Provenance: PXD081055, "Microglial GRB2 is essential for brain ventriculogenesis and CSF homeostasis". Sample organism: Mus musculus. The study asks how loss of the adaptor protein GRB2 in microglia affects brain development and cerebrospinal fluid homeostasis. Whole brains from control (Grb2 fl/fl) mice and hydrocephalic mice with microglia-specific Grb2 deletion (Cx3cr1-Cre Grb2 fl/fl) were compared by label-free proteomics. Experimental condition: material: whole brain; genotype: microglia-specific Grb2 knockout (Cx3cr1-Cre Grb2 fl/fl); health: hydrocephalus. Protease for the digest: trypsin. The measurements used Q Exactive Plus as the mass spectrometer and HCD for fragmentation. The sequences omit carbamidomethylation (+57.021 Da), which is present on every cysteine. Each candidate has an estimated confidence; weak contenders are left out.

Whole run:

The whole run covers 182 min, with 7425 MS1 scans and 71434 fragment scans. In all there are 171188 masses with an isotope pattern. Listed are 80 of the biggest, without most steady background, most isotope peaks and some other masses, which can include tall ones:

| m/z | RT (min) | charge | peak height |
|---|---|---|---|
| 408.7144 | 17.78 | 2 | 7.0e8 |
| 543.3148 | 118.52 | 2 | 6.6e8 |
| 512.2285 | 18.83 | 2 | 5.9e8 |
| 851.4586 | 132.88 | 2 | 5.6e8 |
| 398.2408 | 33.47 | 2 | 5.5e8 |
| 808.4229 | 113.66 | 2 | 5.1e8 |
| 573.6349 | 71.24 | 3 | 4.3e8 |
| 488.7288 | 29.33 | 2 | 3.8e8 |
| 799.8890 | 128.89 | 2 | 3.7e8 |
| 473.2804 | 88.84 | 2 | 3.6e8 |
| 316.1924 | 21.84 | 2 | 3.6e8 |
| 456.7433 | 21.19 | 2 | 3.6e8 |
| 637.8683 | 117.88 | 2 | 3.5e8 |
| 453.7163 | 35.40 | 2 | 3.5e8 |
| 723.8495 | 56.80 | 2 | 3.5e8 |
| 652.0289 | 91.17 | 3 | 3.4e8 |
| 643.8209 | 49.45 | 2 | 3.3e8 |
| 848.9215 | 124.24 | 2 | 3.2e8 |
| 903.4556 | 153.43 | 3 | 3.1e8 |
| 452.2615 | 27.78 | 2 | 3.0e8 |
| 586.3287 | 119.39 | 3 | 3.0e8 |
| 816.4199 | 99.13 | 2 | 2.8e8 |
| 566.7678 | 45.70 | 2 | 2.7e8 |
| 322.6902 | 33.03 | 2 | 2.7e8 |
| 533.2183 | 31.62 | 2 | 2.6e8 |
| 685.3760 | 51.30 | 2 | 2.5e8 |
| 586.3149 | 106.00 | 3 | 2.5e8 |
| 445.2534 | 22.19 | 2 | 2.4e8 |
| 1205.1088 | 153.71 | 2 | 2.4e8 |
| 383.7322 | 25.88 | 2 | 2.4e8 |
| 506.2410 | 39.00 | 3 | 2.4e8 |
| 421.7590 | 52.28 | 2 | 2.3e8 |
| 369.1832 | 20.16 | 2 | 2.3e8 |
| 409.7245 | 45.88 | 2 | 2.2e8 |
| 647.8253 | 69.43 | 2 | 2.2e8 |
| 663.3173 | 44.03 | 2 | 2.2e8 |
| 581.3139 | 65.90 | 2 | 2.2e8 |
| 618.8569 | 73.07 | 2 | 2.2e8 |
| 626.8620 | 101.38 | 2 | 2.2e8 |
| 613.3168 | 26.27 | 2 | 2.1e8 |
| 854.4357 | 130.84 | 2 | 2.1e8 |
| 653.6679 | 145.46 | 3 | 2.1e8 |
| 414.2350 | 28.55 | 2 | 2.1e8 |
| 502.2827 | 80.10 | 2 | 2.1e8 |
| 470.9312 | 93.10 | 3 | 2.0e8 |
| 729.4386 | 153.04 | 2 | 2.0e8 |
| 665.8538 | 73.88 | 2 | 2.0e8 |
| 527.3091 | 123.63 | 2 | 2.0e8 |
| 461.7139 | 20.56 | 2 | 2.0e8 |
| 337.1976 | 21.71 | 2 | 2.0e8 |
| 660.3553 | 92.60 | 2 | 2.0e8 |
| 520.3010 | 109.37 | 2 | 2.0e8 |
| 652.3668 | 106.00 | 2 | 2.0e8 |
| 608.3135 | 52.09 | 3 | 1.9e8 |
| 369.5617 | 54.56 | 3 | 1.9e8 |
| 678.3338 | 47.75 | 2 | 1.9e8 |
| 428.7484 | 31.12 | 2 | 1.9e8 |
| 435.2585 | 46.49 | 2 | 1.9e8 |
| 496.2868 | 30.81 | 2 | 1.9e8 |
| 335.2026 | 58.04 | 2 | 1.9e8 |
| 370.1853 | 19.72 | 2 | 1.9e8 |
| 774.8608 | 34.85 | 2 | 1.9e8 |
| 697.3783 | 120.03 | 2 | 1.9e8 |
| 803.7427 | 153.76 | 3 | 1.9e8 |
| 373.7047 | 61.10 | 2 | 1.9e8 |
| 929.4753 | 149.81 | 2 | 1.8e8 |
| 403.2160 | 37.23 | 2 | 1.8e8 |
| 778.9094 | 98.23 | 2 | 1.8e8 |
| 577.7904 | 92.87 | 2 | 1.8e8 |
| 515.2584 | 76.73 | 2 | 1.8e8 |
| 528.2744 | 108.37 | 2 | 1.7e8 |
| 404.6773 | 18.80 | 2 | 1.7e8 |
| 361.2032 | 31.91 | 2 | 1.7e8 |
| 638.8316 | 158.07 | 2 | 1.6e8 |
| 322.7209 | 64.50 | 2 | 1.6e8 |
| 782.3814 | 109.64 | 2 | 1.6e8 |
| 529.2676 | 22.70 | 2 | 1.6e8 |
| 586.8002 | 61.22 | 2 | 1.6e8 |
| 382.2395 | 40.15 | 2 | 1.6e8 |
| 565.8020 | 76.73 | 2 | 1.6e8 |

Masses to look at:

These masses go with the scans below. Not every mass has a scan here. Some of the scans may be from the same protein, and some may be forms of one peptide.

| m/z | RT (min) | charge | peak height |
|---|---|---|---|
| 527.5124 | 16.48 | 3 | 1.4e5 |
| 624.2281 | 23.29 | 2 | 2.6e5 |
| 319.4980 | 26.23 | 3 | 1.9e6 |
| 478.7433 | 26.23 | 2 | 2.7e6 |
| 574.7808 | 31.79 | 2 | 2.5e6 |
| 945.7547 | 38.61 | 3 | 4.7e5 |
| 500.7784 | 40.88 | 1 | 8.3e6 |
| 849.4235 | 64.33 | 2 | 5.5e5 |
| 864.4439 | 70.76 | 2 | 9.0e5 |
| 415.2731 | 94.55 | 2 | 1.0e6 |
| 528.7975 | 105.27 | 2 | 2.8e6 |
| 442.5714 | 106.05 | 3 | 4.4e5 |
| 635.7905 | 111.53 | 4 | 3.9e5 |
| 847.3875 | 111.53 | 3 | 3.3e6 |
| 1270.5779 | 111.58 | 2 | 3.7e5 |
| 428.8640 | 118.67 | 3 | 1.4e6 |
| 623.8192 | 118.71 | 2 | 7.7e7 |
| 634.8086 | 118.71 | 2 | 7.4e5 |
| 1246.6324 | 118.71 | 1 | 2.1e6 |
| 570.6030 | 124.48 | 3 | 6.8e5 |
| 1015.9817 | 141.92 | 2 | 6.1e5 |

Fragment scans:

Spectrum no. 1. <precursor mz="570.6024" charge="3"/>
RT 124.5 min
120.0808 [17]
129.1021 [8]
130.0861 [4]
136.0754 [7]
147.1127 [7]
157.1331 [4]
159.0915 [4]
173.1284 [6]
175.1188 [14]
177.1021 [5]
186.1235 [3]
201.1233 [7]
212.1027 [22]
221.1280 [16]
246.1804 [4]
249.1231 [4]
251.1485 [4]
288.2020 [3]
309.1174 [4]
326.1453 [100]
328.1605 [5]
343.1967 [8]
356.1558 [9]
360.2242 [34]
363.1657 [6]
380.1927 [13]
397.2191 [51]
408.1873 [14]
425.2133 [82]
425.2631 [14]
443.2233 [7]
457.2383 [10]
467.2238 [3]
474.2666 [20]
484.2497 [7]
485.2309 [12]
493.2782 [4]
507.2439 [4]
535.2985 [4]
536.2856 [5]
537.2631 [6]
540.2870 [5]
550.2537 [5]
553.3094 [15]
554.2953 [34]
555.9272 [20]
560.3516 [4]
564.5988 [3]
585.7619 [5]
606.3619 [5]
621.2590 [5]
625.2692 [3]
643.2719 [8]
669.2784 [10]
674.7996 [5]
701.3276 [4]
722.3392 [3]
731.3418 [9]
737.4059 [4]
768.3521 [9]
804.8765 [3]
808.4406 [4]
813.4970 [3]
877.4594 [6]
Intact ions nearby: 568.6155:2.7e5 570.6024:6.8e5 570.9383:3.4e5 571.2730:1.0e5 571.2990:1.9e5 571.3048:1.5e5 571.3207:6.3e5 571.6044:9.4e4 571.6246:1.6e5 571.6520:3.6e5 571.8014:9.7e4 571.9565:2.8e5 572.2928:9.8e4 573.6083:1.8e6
Identified fragments:
* 175.1188 = y1
* 288.2020 = y2
* 425.2631 = y3
* 540.2870 = y4
* 625.2692 = y9^2
* 674.7996 = y10^2
* 731.3418 = y11^2
* 804.8765 = y12^2
* 249.1231 = b2
* 768.3521 = b12^2
* 722.3392 = y11-18^2
* 221.1280 = a2
* 564.5988 = precursor-18^3
* 120.0808 = Imm-F
* 159.0915 = Imm-W
Candidate sequences:
1) TFLVWINEEDHLR with a calcium ion in place of two protons (+37.947 Da); the site is not settled (75%)
Protein: Creatine kinase B-type (Ckb, Q04447), if the peptide is right

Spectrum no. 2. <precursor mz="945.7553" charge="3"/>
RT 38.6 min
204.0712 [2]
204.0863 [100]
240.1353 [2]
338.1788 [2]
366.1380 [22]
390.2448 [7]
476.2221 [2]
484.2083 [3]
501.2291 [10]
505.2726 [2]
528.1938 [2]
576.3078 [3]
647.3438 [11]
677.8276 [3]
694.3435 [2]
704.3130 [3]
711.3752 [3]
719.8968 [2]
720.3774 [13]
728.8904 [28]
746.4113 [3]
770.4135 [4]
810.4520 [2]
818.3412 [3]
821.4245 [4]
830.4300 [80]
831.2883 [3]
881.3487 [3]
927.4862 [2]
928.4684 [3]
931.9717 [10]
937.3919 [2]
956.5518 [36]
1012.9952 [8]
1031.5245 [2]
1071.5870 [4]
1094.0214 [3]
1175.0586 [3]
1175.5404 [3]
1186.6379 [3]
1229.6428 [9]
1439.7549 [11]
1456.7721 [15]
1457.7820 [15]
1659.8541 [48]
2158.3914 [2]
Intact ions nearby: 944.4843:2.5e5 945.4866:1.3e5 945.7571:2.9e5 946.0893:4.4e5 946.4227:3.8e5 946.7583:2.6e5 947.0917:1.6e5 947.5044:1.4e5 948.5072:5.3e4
Identified fragments:
* 390.2448 = y3
* 505.2726 = y4
* 576.3078 = y5
* 647.3438 = y6
* 746.4113 = y7
* 956.5518 = y9
* 1071.5870 = y10
* 1229.6428 = y12
* 501.2291 = b5
* 711.3752 = b7
* 484.2083 = b5-17
* 694.3435 = b7-17
* 204.0863 = HexNAc
* 366.1380 = HexHexNAc
* 528.1938 = Hex2HexNAc
* 728.8904 = Y0^2
* 830.4300 = Y1^2
* 931.9717 = Y2^2
* 1012.9952 = Y3^2
* 1094.0214 = Y4^2
* 1175.0586 = Y5^2
* 1456.7721 = Y0
* 1659.8541 = Y1
* 1457.7820 = Y0 M+1
Candidate sequences:
1) LN(HexNAc2Hex6)GTDPIVAADSKR (90%)
Protein: Prolow-density lipoprotein receptor-related protein 1 (Lrp1, Q91ZX7)

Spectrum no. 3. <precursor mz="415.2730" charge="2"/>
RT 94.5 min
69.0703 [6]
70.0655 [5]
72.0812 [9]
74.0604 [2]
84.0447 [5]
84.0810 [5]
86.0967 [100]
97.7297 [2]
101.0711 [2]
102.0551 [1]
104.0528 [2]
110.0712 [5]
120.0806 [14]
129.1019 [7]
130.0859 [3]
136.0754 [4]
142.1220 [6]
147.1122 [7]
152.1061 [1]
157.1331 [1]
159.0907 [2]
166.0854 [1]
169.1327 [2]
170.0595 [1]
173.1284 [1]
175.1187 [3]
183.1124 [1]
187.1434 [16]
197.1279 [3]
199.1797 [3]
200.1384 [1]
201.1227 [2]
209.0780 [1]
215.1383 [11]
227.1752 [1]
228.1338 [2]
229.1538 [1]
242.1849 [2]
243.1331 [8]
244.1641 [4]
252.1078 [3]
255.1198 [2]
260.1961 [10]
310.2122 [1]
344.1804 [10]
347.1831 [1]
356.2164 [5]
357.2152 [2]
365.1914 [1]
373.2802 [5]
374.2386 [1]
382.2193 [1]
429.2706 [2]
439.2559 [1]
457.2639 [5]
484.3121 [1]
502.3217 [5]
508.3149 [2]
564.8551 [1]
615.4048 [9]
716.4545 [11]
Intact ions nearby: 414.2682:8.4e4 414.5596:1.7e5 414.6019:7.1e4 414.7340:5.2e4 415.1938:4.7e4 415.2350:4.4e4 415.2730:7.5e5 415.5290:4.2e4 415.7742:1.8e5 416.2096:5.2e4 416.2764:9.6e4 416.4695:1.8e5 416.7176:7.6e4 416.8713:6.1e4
Identified fragments:
* 147.1122 = y1
* 260.1961 = y2
* 373.2802 = y3
* 502.3217 = y4
* 615.4048 = y5
* 716.4545 = y6
* 215.1383 = b2
* 457.2639 = b4
* 129.1019 = y1-18
* 130.0859 = y1-17
* 242.1849 = y2-18
* 484.3121 = y4-18
* 197.1279 = b2-18
* 310.2122 = b3-18
* 439.2559 = b4-18
* 187.1434 = a2
* 429.2706 = a4
* 199.1797 = int IL-28
* 227.1752 = int IL
* 243.1331 = int IE
* 344.1804 = int TIE
* 356.2164 = int IEI
* 74.0604 = Imm-T
* 84.0447 = Imm-E-18
* 84.0810 = Imm-K-17
* 86.0967 = Imm-L/I
* 102.0551 = Imm-E
Candidate sequences:
1) ITIEILK (50%)
2) ITLELLK (50%)
Protein: Deubiquitinating protein VCPIP1 (Vcpip1, Q8CDG3) (or a close relative)

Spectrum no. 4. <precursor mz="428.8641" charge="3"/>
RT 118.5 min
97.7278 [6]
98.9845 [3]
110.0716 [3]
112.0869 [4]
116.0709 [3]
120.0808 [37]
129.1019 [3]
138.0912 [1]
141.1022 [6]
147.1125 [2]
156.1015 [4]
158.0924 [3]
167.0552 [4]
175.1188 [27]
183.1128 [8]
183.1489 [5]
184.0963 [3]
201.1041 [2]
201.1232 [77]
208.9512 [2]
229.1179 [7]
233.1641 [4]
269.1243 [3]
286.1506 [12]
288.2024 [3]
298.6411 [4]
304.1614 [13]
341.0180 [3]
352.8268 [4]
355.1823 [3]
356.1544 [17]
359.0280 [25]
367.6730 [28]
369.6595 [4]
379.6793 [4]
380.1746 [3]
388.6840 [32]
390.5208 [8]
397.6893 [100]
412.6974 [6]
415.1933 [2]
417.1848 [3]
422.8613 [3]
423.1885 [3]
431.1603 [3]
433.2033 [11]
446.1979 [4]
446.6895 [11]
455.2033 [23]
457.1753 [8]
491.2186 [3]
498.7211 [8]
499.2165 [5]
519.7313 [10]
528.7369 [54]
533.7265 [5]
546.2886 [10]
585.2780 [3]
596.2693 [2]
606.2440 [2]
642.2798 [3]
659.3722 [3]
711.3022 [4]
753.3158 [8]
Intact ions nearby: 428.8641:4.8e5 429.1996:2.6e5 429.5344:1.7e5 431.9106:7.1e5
Identified fragments: no assignments
Candidate sequences: no reliable match

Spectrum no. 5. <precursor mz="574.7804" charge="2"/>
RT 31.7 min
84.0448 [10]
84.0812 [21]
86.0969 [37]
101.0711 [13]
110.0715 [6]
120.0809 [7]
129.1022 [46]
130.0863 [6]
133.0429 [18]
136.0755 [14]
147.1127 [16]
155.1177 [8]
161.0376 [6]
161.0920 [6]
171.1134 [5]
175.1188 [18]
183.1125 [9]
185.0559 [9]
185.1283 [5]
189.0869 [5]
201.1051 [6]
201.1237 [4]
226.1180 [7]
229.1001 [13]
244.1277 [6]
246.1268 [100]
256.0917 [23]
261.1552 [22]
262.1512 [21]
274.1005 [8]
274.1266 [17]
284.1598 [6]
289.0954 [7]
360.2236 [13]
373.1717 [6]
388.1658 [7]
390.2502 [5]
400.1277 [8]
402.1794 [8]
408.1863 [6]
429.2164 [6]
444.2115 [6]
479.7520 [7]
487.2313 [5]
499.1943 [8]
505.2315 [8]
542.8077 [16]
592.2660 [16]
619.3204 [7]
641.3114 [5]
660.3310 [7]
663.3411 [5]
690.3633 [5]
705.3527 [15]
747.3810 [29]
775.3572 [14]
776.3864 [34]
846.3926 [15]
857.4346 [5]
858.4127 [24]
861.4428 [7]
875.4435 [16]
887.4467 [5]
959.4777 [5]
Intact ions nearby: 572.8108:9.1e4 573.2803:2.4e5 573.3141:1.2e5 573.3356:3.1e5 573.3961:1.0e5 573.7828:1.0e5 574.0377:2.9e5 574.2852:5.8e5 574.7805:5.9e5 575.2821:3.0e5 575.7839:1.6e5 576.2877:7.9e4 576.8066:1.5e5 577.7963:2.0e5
Identified fragments:
* 147.1127 = y1
* 261.1552 = y2
* 360.2236 = y3
* 619.3204 = y5
* 690.3633 = y6
* 747.3810 = y7
* 875.4435 = y8
* 402.1794 = b3
* 129.1022 = y1-18
* 130.0863 = y1-17
* 244.1277 = y2-17
* 858.4127 = y8-17
* 133.0429 = a1
* 246.1268 = a2
* 289.0954 = int GAC
* 388.1658 = int GACV
* 84.0448 = Imm-Q-17
* 84.0812 = Imm-K-17
* 86.0969 = Imm-L/I
* 101.0711 = Imm-Q
Candidate sequences:
1) CLQGACVVNK (99%)
Protein: Prolow-density lipoprotein receptor-related protein 1 (Lrp1, Q91ZX7)

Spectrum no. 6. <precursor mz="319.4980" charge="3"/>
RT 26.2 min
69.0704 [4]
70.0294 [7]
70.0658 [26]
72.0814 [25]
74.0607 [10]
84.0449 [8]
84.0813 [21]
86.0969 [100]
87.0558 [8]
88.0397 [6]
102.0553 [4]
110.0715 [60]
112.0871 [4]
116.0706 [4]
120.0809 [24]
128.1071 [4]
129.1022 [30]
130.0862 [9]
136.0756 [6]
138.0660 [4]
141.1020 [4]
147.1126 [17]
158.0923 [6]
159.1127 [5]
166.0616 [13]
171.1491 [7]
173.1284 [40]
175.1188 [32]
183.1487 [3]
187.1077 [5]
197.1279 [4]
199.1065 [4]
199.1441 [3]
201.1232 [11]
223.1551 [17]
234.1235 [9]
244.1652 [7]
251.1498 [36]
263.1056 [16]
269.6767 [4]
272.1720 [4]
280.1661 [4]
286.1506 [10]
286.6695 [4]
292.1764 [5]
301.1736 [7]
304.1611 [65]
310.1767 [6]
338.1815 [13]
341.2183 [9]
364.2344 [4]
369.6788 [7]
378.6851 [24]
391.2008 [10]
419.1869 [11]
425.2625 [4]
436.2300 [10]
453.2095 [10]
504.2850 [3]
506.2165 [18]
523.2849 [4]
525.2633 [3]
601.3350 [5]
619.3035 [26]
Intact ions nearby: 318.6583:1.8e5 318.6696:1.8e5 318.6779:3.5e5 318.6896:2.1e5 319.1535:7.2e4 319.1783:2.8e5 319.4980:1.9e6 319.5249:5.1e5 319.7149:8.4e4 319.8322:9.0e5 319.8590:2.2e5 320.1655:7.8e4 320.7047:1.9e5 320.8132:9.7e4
Identified fragments:
* 175.1188 = y1
* 304.1611 = y2
* 419.1869 = y3
* 506.2165 = y4
* 619.3035 = y5
* 378.6851 = y6^2
* 201.1232 = b2
* 338.1815 = b3
* 158.0923 = y1-17
* 286.1506 = y2-18
* 369.6788 = y6-18^2
* 173.1284 = a2
* 223.1551 = int IH-28
* 251.1498 = int IH
* 364.2344 = int IHL
* 453.2095 = int HLSD
* 84.0449 = Imm-E-18
* 86.0969 = Imm-L/I
* 88.0397 = Imm-D
* 102.0553 = Imm-E
* 110.0715 = Imm-H
* 112.0871 = Imm-R-17
Candidate sequences:
1) SIHLSDER (99%)
Protein: Prolow-density lipoprotein receptor-related protein 1 (Lrp1, Q91ZX7)

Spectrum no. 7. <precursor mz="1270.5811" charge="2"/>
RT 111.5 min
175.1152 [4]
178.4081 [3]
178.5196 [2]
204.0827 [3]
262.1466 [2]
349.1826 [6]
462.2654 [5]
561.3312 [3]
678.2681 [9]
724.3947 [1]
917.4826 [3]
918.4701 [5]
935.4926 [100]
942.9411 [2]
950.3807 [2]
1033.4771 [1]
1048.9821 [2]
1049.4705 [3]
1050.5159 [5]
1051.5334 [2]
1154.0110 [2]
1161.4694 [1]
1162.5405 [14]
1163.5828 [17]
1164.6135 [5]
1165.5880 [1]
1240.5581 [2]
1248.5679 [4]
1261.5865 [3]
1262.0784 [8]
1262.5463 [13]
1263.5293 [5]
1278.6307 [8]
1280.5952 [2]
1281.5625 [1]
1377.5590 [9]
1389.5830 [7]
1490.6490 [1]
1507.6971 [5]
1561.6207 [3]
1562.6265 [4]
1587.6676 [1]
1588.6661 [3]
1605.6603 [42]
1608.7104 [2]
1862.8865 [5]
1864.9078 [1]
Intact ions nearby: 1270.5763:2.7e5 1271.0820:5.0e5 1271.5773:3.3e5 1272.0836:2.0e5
Identified fragments:
* 262.1466 = y2
* 349.1826 = y3
* 462.2654 = y4
* 561.3312 = y5
* 724.3947 = y6
* 935.4926 = y8
* 1050.5159 = y9
* 1278.6307 = y11
* 1507.6971 = y14
* 1862.8865 = y17
* 1048.9821 = y19^2
* 1162.5405 = y21^2
* 678.2681 = b6
* 1377.5590 = b13
* 1490.6490 = b14
* 1605.6603 = b15
* 917.4826 = y8-18
* 918.4701 = y8-17
* 1033.4771 = y9-17
* 1154.0110 = y21-17^2
* 1587.6676 = b15-18
* 1261.5865 = precursor-18^2
* 1262.0784 = precursor-17^2
Candidate sequences:
1) TDLNPDNLQGGDDLDPNYVLSSR and a sodium ion in place of a proton (+21.982 Da), position not fixed by the fragments (90%)
Protein: Creatine kinase B-type (Ckb, Q04447)

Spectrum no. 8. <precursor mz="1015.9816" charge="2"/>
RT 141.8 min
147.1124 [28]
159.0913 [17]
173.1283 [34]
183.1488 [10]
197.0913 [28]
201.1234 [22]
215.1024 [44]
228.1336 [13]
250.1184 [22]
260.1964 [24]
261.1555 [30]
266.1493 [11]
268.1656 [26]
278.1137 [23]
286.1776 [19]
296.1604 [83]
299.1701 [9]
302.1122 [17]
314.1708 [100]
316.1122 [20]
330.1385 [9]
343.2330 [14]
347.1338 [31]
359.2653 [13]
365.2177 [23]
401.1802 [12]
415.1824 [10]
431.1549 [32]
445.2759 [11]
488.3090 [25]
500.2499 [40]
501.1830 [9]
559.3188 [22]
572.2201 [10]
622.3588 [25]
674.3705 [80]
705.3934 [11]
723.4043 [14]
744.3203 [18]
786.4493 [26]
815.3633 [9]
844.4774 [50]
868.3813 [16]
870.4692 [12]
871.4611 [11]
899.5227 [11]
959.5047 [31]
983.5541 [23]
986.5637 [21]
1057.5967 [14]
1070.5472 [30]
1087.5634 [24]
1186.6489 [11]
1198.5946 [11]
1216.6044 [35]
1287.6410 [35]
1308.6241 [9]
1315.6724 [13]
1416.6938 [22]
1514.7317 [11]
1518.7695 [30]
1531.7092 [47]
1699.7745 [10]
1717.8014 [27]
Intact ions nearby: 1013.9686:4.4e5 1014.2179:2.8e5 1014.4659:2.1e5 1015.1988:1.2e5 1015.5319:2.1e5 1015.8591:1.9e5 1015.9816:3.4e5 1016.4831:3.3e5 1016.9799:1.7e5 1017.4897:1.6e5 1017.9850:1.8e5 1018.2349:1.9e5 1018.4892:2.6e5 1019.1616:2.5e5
Identified fragments:
* 147.1124 = y1
* 343.2330 = y3
* 868.3813 = y7
* 1308.6241 = y11
* 1518.7695 = y13
* 278.1137 = b2
* 347.1338 = b3-18
* 250.1184 = a2
Candidate sequences:
1) NYSFPLNNLVCSYDPVK as its M+1 isotope (45%)
Protein: Deubiquitinating protein VCPIP1 (Vcpip1, Q8CDG3), if the peptide is right

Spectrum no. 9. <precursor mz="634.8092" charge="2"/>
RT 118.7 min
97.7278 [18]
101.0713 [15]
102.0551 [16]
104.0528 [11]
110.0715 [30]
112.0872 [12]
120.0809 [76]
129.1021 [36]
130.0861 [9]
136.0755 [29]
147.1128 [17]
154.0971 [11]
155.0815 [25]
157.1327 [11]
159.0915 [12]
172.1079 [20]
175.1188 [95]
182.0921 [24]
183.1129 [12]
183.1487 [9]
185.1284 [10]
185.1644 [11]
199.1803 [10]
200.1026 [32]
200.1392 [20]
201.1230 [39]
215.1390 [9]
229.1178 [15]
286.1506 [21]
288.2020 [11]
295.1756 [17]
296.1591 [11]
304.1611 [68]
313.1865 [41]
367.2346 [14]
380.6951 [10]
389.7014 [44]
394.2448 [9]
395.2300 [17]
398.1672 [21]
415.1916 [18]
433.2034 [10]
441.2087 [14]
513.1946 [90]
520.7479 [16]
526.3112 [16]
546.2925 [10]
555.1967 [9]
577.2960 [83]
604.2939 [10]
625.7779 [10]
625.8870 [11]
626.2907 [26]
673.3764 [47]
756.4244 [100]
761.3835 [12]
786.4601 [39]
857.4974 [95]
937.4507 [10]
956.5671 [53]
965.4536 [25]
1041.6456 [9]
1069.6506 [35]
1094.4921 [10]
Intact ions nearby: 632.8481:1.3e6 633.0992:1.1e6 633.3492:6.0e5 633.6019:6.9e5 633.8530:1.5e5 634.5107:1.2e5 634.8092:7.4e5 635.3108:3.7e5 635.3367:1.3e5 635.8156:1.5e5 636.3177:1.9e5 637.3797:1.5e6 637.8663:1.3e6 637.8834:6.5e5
Identified fragments: no assignments
Candidate sequences: none found

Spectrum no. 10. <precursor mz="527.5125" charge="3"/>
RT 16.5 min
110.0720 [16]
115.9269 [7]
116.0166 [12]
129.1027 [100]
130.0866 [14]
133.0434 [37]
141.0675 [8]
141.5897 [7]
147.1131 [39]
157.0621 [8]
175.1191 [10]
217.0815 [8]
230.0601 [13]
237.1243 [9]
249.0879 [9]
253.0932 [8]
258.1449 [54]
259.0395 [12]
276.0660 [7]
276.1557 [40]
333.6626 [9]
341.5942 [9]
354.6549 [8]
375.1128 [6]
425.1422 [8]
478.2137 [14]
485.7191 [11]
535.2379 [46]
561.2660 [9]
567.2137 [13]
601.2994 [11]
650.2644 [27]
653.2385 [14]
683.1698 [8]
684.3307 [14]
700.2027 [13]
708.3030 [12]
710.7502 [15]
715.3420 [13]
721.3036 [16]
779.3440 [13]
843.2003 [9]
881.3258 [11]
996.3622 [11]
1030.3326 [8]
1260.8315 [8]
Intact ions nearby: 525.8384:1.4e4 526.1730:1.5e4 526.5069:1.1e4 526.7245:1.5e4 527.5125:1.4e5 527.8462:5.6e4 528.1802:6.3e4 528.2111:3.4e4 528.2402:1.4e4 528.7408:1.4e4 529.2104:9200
Identified fragments:
* 147.1131 = y1
* 276.1557 = y2
* 478.2137 = y4
* 535.2379 = y5
* 650.2644 = y6
* 721.3036 = y7
* 881.3258 = y8
* 996.3622 = y9
* 567.2137 = y10^2
* 653.2385 = y12^2
* 710.7502 = y13^2
* 276.0660 = b2
* 700.2027 = b6
* 129.1027 = y1-18
* 130.0866 = y1-17
* 258.1449 = y2-18
* 341.5942 = b6-18^2
* 133.0434 = a1
* 253.0932 = int DH
* 375.1128 = int DGSD
* 425.1422 = int DGDH
* 110.0720 = Imm-H
Candidate sequences:
1) CDGDHDCADGSDEK (99%)
Protein: Prolow-density lipoprotein receptor-related protein 1 (Lrp1, Q91ZX7)

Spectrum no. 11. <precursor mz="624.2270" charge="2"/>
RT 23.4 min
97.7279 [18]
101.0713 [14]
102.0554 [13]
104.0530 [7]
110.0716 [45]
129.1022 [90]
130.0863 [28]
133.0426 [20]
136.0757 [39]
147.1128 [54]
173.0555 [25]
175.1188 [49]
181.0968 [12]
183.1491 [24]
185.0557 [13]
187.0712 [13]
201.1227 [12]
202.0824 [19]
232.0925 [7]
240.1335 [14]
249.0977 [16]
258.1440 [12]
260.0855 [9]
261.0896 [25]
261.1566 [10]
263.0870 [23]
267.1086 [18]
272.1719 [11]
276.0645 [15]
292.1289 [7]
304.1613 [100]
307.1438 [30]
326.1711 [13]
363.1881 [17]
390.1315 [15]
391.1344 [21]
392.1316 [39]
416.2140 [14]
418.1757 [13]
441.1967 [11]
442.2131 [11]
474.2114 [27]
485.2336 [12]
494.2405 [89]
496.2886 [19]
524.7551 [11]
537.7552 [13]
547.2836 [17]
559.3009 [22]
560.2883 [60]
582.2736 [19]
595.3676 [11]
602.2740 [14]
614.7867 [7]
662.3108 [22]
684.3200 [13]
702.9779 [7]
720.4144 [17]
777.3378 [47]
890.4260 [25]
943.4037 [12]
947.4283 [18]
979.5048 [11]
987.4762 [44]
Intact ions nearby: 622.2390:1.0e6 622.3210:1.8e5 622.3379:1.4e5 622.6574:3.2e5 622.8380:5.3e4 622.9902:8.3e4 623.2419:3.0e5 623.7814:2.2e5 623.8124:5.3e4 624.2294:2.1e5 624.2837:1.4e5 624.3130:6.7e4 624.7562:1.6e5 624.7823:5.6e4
Identified fragments:
* 147.1128 = y1
* 307.1438 = y2
* 582.2736 = y4
* 276.0645 = b2
* 129.1022 = y1-18
* 130.0863 = y1-17
* 418.1757 = y3-17
* 133.0426 = a1
* 101.0713 = Imm-Q
* 104.0530 = Imm-M
Candidate sequences:
1) CDM(ox)DQFQCK (90%)
Protein: Prolow-density lipoprotein receptor-related protein 1 (Lrp1, Q91ZX7)

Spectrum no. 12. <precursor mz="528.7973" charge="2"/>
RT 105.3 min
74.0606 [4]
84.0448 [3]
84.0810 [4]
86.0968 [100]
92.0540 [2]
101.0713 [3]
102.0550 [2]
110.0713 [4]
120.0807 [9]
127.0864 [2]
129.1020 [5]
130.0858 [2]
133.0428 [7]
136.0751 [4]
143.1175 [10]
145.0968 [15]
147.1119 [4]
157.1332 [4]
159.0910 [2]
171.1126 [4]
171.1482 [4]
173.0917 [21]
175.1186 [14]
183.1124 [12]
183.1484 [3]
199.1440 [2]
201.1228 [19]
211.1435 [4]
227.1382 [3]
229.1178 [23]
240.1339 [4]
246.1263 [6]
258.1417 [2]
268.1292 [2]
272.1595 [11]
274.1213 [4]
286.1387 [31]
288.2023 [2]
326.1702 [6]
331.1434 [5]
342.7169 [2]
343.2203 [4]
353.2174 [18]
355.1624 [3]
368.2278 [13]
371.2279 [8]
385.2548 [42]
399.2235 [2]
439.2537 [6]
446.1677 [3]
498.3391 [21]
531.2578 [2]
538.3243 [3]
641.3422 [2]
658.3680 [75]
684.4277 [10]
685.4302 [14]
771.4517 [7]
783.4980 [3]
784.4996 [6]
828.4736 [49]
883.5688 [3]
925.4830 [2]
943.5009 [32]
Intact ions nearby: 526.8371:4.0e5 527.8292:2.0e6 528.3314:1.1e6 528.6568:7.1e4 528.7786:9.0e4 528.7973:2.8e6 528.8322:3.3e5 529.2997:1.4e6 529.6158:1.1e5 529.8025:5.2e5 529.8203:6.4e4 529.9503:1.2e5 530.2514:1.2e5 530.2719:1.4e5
Identified fragments:
* 175.1186 = y1
* 288.2023 = y2
* 385.2548 = y3
* 498.3391 = y4
* 658.3680 = y5
* 771.4517 = y6
* 828.4736 = y7
* 943.5009 = y8
* 229.1178 = b2
* 286.1387 = b3
* 399.2235 = b4
* 368.2278 = y3-17
* 641.3422 = y5-17
* 925.4830 = y8-18
* 268.1292 = b3-18
* 201.1228 = a2
* 258.1417 = a3
* 371.2279 = a4
* 143.1175 = int GL-28
* 171.1126 = int GL
* 183.1484 = int IP-28
* 211.1435 = int IP
* 246.1263 = int LC-28
* 274.1213 = int LC
* 331.1434 = int GLC
* 446.1677 = int DGLC
* 86.0968 = Imm-L/I
* 133.0428 = Imm-C(cam)
Candidate sequences:
1) LDGLCIPLR (99%)
Protein: Prolow-density lipoprotein receptor-related protein 1 (Lrp1, Q91ZX7)

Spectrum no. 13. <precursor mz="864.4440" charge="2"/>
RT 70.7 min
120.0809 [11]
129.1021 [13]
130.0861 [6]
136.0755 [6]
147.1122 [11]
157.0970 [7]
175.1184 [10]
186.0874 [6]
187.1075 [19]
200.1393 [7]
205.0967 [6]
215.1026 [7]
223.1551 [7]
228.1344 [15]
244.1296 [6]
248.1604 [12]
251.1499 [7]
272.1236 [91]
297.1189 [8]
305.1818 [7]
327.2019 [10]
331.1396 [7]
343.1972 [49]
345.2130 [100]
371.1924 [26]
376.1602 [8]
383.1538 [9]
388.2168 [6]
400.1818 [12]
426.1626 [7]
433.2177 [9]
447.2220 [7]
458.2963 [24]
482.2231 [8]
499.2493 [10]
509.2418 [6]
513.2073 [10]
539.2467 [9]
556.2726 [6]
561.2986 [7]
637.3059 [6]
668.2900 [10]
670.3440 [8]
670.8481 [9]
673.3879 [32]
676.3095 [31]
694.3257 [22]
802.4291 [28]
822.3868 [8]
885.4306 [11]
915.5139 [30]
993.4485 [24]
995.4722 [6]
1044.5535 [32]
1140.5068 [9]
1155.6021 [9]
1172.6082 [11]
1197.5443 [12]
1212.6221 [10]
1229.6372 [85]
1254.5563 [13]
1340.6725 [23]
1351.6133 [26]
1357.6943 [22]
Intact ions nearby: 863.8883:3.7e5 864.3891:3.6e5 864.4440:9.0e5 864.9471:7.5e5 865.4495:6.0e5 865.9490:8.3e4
Identified fragments:
* 147.1122 = y1
* 248.1604 = y2
* 345.2130 = y3
* 458.2963 = y4
* 673.3879 = y6
* 802.4291 = y7
* 915.5139 = y8
* 1044.5535 = y9
* 1172.6082 = y10
* 1229.6372 = y11
* 1357.6943 = y12
* 157.0970 = b2
* 272.1236 = b3
* 371.1924 = b4
* 499.2493 = b5
* 556.2726 = b6
* 130.0861 = y1-17
* 327.2019 = y3-18
* 1340.6725 = y12-17
* 670.3440 = y12-18^2
* 482.2231 = b5-17
* 539.2467 = b6-17
* 129.1021 = a2
* 244.1296 = a3
* 343.1972 = a4
* 186.0874 = int QG
* 187.1075 = int DV-28
* 200.1393 = int VQ-28
* 215.1026 = int DV
* 228.1344 = int VQ
* 400.1818 = int GDVQ
* 670.8481 = y12-18^2 M+1
Candidate sequences:
1) VGDVQGQELESQLPTK (99%)
Protein: Deubiquitinating protein VCPIP1 (Vcpip1, Q8CDG3)
Further peaks fit a co-eluting peptide: FGGNPGGFGNQGGFGNSR (2+, m/z 863.89): y1 175.1184, b2 205.0967, b4 376.1602, y4 433.2177, y6 637.3059, y7 694.3257, y8 822.3868, y10 993.4485, y12 1197.5443, y13 1254.5563, y14 1351.6133

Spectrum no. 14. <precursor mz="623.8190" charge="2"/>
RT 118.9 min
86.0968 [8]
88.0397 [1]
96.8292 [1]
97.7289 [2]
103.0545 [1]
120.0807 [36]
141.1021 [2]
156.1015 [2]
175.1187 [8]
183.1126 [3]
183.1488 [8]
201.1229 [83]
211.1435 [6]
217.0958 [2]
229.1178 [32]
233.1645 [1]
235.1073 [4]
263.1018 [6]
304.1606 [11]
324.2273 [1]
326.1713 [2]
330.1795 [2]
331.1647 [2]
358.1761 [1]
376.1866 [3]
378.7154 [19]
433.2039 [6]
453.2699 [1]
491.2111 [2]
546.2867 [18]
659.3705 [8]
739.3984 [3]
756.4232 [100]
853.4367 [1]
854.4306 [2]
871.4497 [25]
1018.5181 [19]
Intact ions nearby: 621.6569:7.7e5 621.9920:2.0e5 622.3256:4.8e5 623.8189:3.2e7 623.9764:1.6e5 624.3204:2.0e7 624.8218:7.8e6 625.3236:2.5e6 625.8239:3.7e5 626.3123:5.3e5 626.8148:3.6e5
Identified fragments:
* 175.1187 = y1
* 304.1606 = y2
* 433.2039 = y3
* 546.2867 = y4
* 659.3705 = y5
* 756.4232 = y6
* 378.7154 = y6^2
* 871.4497 = y7
* 1018.5181 = y8
* 229.1178 = b2
* 376.1866 = b3
* 491.2111 = b4
* 739.3984 = y6-17
* 853.4367 = y7-18
* 854.4306 = y7-17
* 358.1761 = b3-18
* 88.0397 = a1
* 201.1229 = a2
* 183.1488 = int PI-28
* 211.1435 = int PI
* 235.1073 = int FD-28
* 263.1018 = int FD
* 324.2273 = int PII
* 326.1713 = int DPI
* 453.2699 = int PIIE
* 86.0968 = Imm-L/I
* 120.0807 = Imm-F
Candidate sequences:
1) DLFDPIIEER (99%)
Protein: Creatine kinase B-type (Ckb, Q04447)

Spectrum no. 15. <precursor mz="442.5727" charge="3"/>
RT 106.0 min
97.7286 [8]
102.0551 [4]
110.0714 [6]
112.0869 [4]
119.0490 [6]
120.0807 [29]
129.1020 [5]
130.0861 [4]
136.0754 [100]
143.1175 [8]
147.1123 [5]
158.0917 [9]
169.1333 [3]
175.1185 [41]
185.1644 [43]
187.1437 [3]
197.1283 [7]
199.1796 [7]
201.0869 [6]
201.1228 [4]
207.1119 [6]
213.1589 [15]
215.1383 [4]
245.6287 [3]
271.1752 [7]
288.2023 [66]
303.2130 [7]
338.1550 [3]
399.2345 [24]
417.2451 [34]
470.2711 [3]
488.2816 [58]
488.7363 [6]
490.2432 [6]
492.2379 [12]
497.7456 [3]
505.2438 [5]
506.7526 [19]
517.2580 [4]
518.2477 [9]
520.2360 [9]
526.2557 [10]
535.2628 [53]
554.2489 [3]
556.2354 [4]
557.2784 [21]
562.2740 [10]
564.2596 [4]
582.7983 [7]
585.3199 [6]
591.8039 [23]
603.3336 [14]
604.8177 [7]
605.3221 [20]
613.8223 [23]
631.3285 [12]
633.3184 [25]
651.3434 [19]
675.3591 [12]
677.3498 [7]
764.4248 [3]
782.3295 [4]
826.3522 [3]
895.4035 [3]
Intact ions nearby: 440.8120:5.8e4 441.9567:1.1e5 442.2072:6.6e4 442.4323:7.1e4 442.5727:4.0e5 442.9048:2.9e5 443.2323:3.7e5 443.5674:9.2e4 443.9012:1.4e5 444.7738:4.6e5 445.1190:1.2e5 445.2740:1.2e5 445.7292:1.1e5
Identified fragments:
* 175.1185 = y1
* 288.2023 = y2
* 417.2451 = y3
* 488.2816 = y4
* 651.3434 = y5
* 764.4248 = y6
* 506.7526 = y8^2
* 557.2784 = y9^2
* 613.8223 = y10^2
* 213.1589 = b2
* 675.3591 = b6
* 158.0917 = y1-17
* 271.1752 = y2-17
* 399.2345 = y3-18
* 470.2711 = y4-18
* 497.7456 = y8-18^2
* 604.8177 = y10-18^2
* 185.1644 = a2
* 187.1437 = int LT-28
* 197.1283 = int LT-18
* 201.0869 = int AE
* 215.1383 = int LT
* 102.0551 = Imm-E
* 112.0869 = Imm-R-17
* 136.0754 = Imm-Y
Candidate sequences:
1) VLTPELYAELR with a sodium ion in place of a proton (+21.982 Da); the site is not settled (90%)
Protein: Creatine kinase B-type (Ckb, Q04447)

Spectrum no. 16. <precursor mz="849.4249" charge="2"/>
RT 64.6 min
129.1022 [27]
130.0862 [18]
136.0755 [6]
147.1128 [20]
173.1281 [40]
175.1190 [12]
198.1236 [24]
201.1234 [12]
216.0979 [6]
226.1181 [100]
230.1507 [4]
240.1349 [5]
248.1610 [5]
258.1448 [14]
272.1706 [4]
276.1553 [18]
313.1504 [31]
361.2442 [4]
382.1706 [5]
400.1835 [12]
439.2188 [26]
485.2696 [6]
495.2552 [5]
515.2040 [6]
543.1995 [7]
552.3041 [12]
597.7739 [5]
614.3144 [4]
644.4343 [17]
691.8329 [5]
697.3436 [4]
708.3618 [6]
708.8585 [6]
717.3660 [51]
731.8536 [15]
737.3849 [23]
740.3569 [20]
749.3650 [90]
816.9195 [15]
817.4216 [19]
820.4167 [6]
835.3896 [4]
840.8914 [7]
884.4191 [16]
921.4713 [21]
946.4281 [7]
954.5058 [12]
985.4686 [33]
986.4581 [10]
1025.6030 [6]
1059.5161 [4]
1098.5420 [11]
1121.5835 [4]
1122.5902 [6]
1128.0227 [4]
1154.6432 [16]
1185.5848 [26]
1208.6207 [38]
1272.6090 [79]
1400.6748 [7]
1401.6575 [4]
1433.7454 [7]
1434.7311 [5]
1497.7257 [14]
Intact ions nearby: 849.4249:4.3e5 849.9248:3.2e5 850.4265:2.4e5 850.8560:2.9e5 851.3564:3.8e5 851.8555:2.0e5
Identified fragments:
* 147.1128 = y1
* 276.1553 = y2
* 439.2188 = y3
* 552.3041 = y4
* 737.3849 = y6
* 884.4191 = y7
* 985.4686 = y8
* 1098.5420 = y9
* 1185.5848 = y10
* 1272.6090 = y11
* 1400.6748 = y12
* 1497.7257 = y13
* 749.3650 = y13^2
* 201.1234 = b2
* 129.1022 = y1-18
* 130.0862 = y1-17
* 258.1448 = y2-18
* 820.4167 = y7-64
* 921.4713 = y8-64
* 1121.5835 = y10-64
* 1208.6207 = y11-64
* 691.8329 = y12-18^2
* 717.3660 = y13-64^2
* 740.3569 = y13-18^2
* 495.2552 = b5-18
* 173.1281 = a2
* 817.4216 = precursor-64^2
* 198.1236 = int PQ-28
* 216.0979 = int QS
* 226.1181 = int PQ
* 313.1504 = int PQS
* 400.1835 = int PQSS
* 614.3144 = int PQSSLT
* 136.0755 = Imm-Y
Candidate sequences:
1) TVPQSSLTM(ox)GQLYEK (99%)
Protein: Gamma-aminobutyric acid receptor-associated protein-like 2 (Gabarapl2, P60521)

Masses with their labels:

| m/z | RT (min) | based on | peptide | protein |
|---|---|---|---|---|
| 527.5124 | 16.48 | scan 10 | CDGDHDCADGSDEK | Lrp1 |
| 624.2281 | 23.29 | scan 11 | CDM(ox)DQFQCK | Lrp1 |
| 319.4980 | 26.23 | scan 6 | SIHLSDER | Lrp1 |
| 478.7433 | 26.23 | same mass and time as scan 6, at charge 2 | SIHLSDER | Lrp1 |
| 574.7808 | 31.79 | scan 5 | CLQGACVVNK | Lrp1 |
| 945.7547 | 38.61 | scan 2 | LN(HexNAc2Hex6)GTDPIVAADSKR | Lrp1 |
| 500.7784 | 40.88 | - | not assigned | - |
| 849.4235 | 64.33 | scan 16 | TVPQSSLTM(ox)GQLYEK | Gabarapl2 |
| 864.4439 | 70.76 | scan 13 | VGDVQGQELESQLPTK | Vcpip1 |
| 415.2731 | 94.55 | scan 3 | ITIEILK (I or L uncertain) | Vcpip1 (or a close relative) |
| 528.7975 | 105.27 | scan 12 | LDGLCIPLR | Lrp1 |
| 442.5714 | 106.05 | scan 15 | VLTPELYAELR, carrying a sodium ion in place of a proton (+21.982 Da) at an undetermined site | Ckb |
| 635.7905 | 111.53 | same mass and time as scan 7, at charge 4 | TDLNPDNLQGGDDLDPNYVLSSR plus a sodium ion in place of a proton (+21.982 Da), site not determined | Ckb |
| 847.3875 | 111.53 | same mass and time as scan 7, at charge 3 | TDLNPDNLQGGDDLDPNYVLSSR plus a sodium ion in place of a proton (+21.982 Da), site not determined | Ckb |
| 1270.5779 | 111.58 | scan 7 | TDLNPDNLQGGDDLDPNYVLSSR + a sodium ion in place of a proton (+21.982 Da) (site open) | Ckb |
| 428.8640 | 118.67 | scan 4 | not assigned | - |
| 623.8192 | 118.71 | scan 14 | DLFDPIIEER | Ckb |
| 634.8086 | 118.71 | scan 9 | not assigned | - |
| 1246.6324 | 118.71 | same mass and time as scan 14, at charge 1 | DLFDPIIEER | Ckb |
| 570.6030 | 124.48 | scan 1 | TFLVWINEEDHLR and a calcium ion in place of two protons (+37.947 Da), position not fixed by the fragments (uncertain) | Ckb, if the peptide is right |
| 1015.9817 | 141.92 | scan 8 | NYSFPLNNLVCSYDPVK as its M+1 isotope (only a guess) | Vcpip1, if the peptide is right |

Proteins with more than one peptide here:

- Scans 2, 5, 6, 10, 11 and 12: 6 peptides of Prolow-density lipoprotein receptor-related protein 1 (Lrp1, Q91ZX7). These scans cover residues 1072-1080, 2212-2219, 3595-3608, 3614-3622, 4075-4088 and 4348-4357 of its 4545 residues.
- Scans 3 and 13: 2 peptides of Deubiquitinating protein VCPIP1 (Vcpip1, Q8CDG3). These scans cover residues 675-690 and 845-851 of its 1220 residues. 1 of the peptides could also come from a close relative. Scan 8 may belong here too.
- Scans 7, 14 and 15: 3 peptides of Creatine kinase B-type (Ckb, Q04447). These scans cover residues 33-43, 87-96 and 108-130 of its 381 residues. Scan 1 may belong here too.